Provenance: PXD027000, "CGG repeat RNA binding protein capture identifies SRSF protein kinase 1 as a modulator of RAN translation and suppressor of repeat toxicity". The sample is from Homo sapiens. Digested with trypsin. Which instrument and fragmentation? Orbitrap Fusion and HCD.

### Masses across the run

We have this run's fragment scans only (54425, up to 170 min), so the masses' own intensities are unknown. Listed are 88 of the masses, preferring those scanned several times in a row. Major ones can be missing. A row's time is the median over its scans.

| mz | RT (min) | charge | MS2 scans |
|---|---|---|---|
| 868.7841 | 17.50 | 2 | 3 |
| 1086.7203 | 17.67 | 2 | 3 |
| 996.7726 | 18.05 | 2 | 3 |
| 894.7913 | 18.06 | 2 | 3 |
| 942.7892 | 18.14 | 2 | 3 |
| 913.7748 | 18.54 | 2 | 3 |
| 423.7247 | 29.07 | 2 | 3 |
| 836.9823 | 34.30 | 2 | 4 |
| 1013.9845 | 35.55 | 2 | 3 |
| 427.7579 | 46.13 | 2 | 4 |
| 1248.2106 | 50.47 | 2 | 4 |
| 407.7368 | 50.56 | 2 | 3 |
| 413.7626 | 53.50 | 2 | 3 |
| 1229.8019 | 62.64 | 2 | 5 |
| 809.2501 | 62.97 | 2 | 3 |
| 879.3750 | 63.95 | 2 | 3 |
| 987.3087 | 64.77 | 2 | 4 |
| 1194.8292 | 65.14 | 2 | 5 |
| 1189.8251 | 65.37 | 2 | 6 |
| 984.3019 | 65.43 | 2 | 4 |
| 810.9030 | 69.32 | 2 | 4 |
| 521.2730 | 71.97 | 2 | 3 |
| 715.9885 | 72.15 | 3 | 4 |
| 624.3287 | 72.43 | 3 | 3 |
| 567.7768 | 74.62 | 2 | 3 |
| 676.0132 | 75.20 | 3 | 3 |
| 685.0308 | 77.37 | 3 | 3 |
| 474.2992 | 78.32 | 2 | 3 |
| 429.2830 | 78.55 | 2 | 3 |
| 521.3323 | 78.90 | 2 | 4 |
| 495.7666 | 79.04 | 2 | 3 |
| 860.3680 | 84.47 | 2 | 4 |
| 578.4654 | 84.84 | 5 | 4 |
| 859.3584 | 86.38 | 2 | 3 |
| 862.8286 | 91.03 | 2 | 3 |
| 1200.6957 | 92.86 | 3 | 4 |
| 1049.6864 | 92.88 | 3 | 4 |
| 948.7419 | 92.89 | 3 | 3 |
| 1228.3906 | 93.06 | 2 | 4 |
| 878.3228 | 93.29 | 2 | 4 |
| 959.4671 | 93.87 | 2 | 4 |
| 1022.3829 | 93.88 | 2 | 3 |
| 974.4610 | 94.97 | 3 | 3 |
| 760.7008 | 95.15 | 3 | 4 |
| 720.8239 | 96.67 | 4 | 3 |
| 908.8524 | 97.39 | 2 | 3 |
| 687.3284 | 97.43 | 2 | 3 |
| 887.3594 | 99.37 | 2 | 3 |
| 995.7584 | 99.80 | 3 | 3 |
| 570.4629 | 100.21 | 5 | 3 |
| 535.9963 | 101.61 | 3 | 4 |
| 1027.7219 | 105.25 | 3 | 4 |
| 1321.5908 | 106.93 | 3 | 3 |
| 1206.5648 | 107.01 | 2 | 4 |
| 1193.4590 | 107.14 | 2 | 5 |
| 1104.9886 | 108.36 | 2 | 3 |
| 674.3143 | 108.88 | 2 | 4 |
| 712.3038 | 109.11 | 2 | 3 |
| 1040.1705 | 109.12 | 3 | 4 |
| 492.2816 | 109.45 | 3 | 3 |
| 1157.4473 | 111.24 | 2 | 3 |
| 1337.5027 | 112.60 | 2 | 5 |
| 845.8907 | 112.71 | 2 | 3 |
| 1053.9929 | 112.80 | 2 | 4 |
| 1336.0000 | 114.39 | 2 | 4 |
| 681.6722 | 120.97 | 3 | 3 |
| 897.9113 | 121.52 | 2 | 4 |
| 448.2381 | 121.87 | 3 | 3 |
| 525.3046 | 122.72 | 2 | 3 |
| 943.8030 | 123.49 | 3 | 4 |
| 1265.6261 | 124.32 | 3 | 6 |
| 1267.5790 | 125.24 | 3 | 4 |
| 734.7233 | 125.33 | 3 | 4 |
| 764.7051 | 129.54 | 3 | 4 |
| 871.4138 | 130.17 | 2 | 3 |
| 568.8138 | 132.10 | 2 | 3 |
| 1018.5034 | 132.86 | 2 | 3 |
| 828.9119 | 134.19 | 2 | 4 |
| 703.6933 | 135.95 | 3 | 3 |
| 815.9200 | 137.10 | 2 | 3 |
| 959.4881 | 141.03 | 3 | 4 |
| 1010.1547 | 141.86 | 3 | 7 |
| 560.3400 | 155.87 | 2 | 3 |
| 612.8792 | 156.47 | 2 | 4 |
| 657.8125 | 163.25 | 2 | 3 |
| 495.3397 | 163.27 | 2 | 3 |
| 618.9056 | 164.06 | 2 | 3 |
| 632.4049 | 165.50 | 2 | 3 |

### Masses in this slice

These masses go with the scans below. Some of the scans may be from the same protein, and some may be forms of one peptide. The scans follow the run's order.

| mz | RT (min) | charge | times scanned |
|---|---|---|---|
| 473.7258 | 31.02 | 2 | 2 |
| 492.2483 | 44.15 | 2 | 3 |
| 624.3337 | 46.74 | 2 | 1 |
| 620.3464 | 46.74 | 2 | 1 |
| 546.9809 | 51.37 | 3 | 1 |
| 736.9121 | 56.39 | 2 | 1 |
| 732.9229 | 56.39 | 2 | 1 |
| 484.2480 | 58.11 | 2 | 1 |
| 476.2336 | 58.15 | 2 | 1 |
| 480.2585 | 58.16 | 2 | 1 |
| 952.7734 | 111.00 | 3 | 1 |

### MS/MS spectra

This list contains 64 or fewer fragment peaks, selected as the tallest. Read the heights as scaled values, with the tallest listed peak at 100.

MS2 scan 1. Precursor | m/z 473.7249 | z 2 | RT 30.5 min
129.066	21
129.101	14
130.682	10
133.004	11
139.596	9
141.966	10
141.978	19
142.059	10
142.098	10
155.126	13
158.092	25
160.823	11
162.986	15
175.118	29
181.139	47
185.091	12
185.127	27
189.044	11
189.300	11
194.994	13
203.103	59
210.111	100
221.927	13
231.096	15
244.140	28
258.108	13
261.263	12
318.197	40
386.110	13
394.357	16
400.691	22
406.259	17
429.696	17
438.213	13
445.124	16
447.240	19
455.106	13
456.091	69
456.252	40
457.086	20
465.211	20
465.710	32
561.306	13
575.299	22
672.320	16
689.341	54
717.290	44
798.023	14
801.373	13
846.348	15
Assignment: AGENQEHR(+6) (prob. 99%)
Source protein: Protein LSM14 homolog A (LSM14A, Q8ND56)
Annotation:
y5: 689.341
y1: 181.139
y2: 318.197
y4: 575.299
y6-18(2+): 400.691
b2: 129.066
precursor-17(2+): 465.211
y3: 447.240
y7-17(2+): 429.696
y5-17: 672.320
b3: 258.108

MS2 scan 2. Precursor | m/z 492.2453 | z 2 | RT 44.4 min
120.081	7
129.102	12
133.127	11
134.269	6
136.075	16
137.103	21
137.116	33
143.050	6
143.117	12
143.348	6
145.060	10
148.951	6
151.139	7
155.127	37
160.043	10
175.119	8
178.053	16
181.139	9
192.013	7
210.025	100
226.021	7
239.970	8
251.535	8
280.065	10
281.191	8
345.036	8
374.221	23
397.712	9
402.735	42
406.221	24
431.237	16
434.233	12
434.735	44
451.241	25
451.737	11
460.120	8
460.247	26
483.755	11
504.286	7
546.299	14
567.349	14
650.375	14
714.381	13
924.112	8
Assignment: DGPM(ox)K(+8)FEK(+8) (prob. 99%)
Source protein: Protein LSM14 homolog A (LSM14A, Q8ND56)
Annotation:
y7(2+): 434.735
y7-64(2+): 402.735
y1: 155.127
y1-18: 137.116
precursor-64(2+): 460.247
y6(2+): 406.221
y6-64(2+): 374.221
y3: 431.237
y4: 567.349
y5: 714.381
a2: 145.060
y6-17(2+): 397.712
F immonium: 120.081

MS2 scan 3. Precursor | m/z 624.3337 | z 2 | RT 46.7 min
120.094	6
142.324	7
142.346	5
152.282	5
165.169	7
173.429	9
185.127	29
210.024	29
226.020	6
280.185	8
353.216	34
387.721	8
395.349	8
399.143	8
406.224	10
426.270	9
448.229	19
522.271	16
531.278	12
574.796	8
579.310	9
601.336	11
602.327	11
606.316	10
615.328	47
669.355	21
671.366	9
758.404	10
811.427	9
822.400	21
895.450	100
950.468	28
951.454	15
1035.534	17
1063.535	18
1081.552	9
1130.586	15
Assignment: VSR(+10)PENEQLR(+10) (prob. 99%)
Source protein: Protein LSM14 homolog A (LSM14A, Q8ND56)
Annotation:
y7: 895.450
precursor-18(2+): 615.328
b3: 353.216
y1: 185.127
b8: 950.468
y5: 669.355
b7: 822.400
y7(2+): 448.229
b9: 1063.535
y8-18(2+): 522.271
y9-18: 1130.586
y8(2+): 531.278
b5: 579.310
y3: 426.270
y9(2+): 574.796

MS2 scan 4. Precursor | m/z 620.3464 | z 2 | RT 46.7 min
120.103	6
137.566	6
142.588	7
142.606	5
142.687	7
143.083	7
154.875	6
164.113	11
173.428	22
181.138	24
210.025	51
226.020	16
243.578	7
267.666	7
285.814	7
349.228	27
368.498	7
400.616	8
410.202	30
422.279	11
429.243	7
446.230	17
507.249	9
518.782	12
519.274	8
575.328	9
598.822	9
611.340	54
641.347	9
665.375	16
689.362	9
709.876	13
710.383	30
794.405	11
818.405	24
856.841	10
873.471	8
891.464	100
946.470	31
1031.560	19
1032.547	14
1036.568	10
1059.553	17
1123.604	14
Assignment: VSR(+6)PENEQLR(+6) (prob. 99%)
Source protein: Protein LSM14 homolog A (LSM14A, Q8ND56)
Annotation:
y7: 891.464
precursor-18(2+): 611.340
b8: 946.470
b3: 349.228
y1: 181.138
b7: 818.405
a9: 1031.560
b9: 1059.553
y7(2+): 446.230
y5: 665.375
y9-17: 1123.604
y8-17(2+): 518.782
y3: 422.279
y6: 794.405
y1-17: 164.113
y8-17: 1036.568
b5: 575.328
b6: 689.362

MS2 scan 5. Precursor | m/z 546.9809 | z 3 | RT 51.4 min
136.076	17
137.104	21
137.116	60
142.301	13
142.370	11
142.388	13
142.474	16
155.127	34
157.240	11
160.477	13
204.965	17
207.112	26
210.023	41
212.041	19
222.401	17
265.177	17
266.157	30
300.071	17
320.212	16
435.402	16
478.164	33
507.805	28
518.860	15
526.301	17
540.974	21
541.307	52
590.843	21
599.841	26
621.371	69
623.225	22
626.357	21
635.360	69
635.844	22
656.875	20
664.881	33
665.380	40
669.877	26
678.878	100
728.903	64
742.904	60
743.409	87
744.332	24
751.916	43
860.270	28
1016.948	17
Assignment: R(+10)SPVSTR(+10)PLPSASQK(+8) (prob. 75%)
Source protein: Protein LSM14 homolog A (LSM14A, Q8ND56), if the peptide is right
Annotation:
b13(2+): 678.878
b14(2+)+i: 743.409
b12(2+): 635.360
b14(2+): 742.904
y1-18: 137.116
precursor-17(3+): 541.307
y1: 155.127
y2-17: 266.157
b9(2+): 507.805
b13-18(2+): 669.877
b11(2+): 599.841
precursor-18(3+): 540.974
b12-18(2+): 626.357
b11-18(2+): 590.843

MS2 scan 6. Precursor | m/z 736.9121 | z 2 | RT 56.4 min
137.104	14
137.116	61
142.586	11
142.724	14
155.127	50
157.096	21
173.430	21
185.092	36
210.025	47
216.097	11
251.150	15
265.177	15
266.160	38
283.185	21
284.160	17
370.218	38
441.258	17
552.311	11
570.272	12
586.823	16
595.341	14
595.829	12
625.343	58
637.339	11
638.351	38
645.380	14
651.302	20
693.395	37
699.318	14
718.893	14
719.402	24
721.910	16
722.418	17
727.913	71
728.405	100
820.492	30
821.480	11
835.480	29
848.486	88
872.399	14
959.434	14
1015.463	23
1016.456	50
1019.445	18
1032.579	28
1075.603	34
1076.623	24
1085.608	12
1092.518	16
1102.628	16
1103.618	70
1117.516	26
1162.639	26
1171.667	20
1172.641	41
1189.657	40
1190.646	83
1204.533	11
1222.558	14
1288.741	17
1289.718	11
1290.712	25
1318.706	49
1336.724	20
Assignment: SPVSTR(+10)PLPSASQK(+8) (prob. 99%)
Source protein: Protein LSM14 homolog A (LSM14A, Q8ND56)
Annotation:
precursor-17(2+): 728.405
b8: 848.486
b12: 1190.646
precursor-18(2+): 727.913
b11: 1103.618
y1-18: 137.116
y6: 625.343
y1: 155.127
b13: 1318.706
b12-18: 1172.641
y11: 1189.657
y2-17: 266.160
y3: 370.218
b6: 638.351
y13(2+): 693.395
b2: 185.092
a8: 820.492
y8: 835.480
b10: 1032.579
a13: 1290.712
a2: 157.096
y2: 283.185
y11-18: 1171.667
y4: 441.258
y12: 1288.741
b3: 284.160
y10: 1102.628
b12-18(2+): 586.823
y2-18: 265.177
y11(2+): 595.341
b12(2+): 595.829
b11-18: 1085.608
b11(2+): 552.311
int(SQ): 216.097

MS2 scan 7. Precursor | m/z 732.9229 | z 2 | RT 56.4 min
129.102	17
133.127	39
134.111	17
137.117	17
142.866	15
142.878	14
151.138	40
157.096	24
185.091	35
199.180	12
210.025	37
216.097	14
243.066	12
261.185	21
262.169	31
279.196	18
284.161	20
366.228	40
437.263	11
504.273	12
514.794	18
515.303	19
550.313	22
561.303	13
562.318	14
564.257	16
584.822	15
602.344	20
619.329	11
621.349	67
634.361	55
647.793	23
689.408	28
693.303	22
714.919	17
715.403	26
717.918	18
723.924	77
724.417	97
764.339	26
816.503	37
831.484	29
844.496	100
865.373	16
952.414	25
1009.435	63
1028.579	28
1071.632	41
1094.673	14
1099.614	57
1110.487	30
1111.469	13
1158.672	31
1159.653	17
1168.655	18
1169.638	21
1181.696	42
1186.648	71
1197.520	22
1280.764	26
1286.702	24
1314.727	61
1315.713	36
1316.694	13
Compared with scan 6, the neutral mass is about 7.98 Da lighter. Recurring here: scan 6's b2 and b3. Moved by the same mass, divided by the ion's charge: scan 6's y11 to 1181.696, y12 to 1280.764, y13(2+) to 689.408.
Assignment: SPVSTR(+6)PLPSASQK(+4) (prob. 99%)
Source protein: Protein LSM14 homolog A (LSM14A, Q8ND56)
Annotation:
b8: 844.496
precursor-17(2+): 724.417
precursor-18(2+): 723.924
b12: 1186.648
y6: 621.349
b11: 1099.614
b6: 634.361
y11: 1181.696
y1: 151.138
y3: 366.228
y1-18: 133.127
a8: 816.503
b2: 185.091
y2-17: 262.169
y8: 831.484
b10: 1028.579
y13(2+): 689.408
y12: 1280.764
a2: 157.096
b11(2+): 550.313
y2-18: 261.185
b3: 284.161
y2: 279.196
b10(2+): 514.794
y1-17: 134.111
b12-18(2+): 584.822
int(SQ): 216.097
y4: 437.263

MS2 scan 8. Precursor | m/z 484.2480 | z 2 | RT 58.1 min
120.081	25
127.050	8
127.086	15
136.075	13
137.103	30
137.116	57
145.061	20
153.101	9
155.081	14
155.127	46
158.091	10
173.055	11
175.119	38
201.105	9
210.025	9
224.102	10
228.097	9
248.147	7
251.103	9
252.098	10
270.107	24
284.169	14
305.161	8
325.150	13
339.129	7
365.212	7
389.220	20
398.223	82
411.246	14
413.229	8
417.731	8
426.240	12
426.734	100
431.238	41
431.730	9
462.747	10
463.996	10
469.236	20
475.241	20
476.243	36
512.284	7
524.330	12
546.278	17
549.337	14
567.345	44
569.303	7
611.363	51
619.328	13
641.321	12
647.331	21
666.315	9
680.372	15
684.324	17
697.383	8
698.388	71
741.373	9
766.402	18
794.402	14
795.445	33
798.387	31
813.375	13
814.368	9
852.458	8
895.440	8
Relative to scan 2, the neutral mass is about 15.99 Da lighter. Recurring here: scan 2's y1, y3 and y4. Moved by the same mass, divided by the ion's charge: scan 2's y5 to 698.388, y6(2+) to 398.223, y7(2+) to 426.734.
Assignment: DGPMK(+8)FEK(+8) (prob. 99%)
Source protein: Protein LSM14 homolog A (LSM14A, Q8ND56)
Annotation:
y7(2+): 426.734
y6(2+): 398.223
y5: 698.388
y1-18: 137.116
y1: 155.127
y4: 567.345
y3: 431.238
y6: 795.445
F immonium: 120.081
b3: 270.107
a2: 145.061
precursor-18(2+): 475.241
y6-18(2+): 389.220
b6: 684.324
int(GP-28): 127.086
y5-18: 680.372
y2: 284.169
y4-18: 549.337
int(GP): 155.081
b7: 813.375
int(PMK(+8)FE): 641.321
b2: 173.055
b3-18: 252.098
b6-18: 666.315
y3-18: 413.229
y7: 852.458
y7-18(2+): 417.731
int(PMK(+8)): 365.212

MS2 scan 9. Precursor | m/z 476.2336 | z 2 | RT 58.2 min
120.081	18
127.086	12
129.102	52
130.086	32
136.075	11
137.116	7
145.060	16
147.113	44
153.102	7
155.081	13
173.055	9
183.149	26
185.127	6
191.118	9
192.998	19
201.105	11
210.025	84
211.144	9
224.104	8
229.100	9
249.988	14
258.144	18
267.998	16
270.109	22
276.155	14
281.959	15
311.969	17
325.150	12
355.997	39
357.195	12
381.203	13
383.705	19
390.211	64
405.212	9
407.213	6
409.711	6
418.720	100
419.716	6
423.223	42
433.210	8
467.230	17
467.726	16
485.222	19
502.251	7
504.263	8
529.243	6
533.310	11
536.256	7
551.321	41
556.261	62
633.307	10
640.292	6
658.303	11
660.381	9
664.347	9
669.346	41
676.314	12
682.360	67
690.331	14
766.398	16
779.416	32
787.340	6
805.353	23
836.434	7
Relative to scan 8, this peptide measures about 16.03 Da lighter. The peaks in common include that scan's b2 and b3. Shifted by that mass, divided by the ion's charge: scan 8's y4 to 551.321, y5 to 682.360, y6 to 779.416, y6(2+) to 390.211, y7 to 836.434.
Assignment: DGPMKFEK (prob. 99%)
Source protein: Protein LSM14 homolog A (LSM14A, Q8ND56)
Annotation:
y7(2+): 418.720
y5: 682.360
y6(2+): 390.211
y1-18: 129.102
y1: 147.113
y3: 423.223
y4: 551.321
y1-17: 130.086
y6: 779.416
b7: 805.353
b3: 270.109
y2-18: 258.144
F immonium: 120.081
precursor-18(2+): 467.230
a2: 145.060
precursor-17(2+): 467.726
y2: 276.155
y6-18(2+): 381.203
int(GP): 155.081
int(PMK): 357.195
int(GP-28): 127.086
b6: 676.314
b6-18: 658.303
int(PM-28): 201.105
y4-18: 533.310
int(PMKFE): 633.307
y5-18: 664.347
int(PM): 229.100
b2: 173.055
y3-18: 405.212
int(PMKF): 504.263
int(MKFE): 536.256
y7: 836.434
b5: 529.243
y7-18(2+): 409.711
int(MKF): 407.213
b7-18: 787.340

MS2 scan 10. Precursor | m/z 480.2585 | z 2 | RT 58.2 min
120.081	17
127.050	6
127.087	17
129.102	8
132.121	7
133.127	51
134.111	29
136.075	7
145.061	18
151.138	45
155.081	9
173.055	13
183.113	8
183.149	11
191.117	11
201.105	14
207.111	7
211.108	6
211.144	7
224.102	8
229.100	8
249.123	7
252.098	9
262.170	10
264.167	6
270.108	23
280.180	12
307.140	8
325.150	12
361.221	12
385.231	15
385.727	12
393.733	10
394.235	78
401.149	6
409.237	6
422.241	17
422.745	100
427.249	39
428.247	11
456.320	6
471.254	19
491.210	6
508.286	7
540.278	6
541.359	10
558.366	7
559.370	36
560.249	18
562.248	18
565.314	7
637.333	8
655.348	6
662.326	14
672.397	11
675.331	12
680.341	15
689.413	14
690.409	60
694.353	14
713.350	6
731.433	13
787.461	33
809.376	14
Against scan 9, this peptide measures about 8.05 Da heavier. The peaks in common include scan 9's b2 and b3. Shifted by that mass, divided by the ion's charge: that scan's y4 to 559.370, y5 to 690.409, y6 to 787.461, y6(2+) to 394.235, y7(2+) to 422.745.
Assignment: DGPMK(+4)FEK(+4) (prob. 99%)
Source protein: Protein LSM14 homolog A (LSM14A, Q8ND56)
Annotation:
y7(2+): 422.745
y6(2+): 394.235
y5: 690.409
y1-18: 133.127
y1: 151.138
y3: 427.249
y4: 559.370
y6: 787.461
y1-17: 134.111
b3: 270.108
precursor-18(2+): 471.254
a2: 145.061
int(GP-28): 127.087
F immonium: 120.081
b6: 680.341
y6-18(2+): 385.231
b6-18: 662.326
b7: 809.376
int(PM-28): 201.105
b2: 173.055
y2: 280.180
int(PMK(+4)): 361.221
y5-18: 672.397
y2-18: 262.170
y4-18: 541.359
int(GP): 155.081
b3-18: 252.098
int(PM): 229.100
int(PMK(+4)FE): 637.333
int(PMK(+4)F): 508.286
y3-18: 409.237
int(MK(+4)FE): 540.278
b4: 401.149
int(MK(+4)): 264.167

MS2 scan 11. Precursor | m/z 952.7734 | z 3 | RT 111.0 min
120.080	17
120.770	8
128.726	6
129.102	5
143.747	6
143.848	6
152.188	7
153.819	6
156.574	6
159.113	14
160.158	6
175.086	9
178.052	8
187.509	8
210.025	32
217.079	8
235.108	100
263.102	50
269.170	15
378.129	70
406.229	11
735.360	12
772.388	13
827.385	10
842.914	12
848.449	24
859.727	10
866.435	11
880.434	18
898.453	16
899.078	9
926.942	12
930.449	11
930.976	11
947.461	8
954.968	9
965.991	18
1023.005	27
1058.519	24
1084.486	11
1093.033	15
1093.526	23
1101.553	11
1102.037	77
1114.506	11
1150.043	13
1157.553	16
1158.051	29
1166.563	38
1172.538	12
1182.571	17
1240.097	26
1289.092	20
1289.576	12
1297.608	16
Assignment: DFDFESANAQFNK(+8)EEIDR(+10)EFHNK(+8) (prob. 99%)
Source protein: Protein LSM14 homolog A (LSM14A, Q8ND56)
Annotation:
a2: 235.108
y18(2+): 1102.037
b3: 378.129
b2: 263.102
y19(2+): 1166.563
y19-17(2+): 1158.051
y16(2+): 1023.005
y20(2+): 1240.097
y17(2+): 1058.519
y6: 848.449
y18-17(2+): 1093.526
y21-17(2+): 1289.092
y15(2+): 965.991
F immonium: 120.080
y19-18(2+): 1157.553
y21(2+): 1297.608
y18-18(2+): 1093.033
y2: 269.170
y3: 406.229
y13(2+): 866.435
int(ES): 217.079

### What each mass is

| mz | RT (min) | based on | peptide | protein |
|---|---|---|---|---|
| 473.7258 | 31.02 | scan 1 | AGENQEHR(+6) | LSM14A |
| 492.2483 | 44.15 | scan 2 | DGPM(ox)K(+8)FEK(+8) | LSM14A |
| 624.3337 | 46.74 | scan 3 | VSR(+10)PENEQLR(+10) | LSM14A |
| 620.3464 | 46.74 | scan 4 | VSR(+6)PENEQLR(+6) | LSM14A |
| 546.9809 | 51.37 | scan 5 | R(+10)SPVSTR(+10)PLPSASQK(+8) (uncertain) | LSM14A, if the peptide is right |
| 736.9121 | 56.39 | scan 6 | SPVSTR(+10)PLPSASQK(+8) | LSM14A |
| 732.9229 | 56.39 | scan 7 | SPVSTR(+6)PLPSASQK(+4) | LSM14A |
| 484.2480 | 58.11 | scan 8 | DGPMK(+8)FEK(+8) | LSM14A |
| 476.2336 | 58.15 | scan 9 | DGPMKFEK | LSM14A |
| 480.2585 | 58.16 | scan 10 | DGPMK(+4)FEK(+4) | LSM14A |
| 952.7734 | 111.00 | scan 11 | DFDFESANAQFNK(+8)EEIDR(+10)EFHNK(+8) | LSM14A |

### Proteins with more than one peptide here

- Scans 1, 2, 3, 4, 6, 7, 8, 9, 10 and 11: 5 peptides of Protein LSM14 homolog A (LSM14A, Q8ND56). These scans cover residues 216-237, 244-253 and 287-317 of its 463 residues. Scan 5 may belong here too.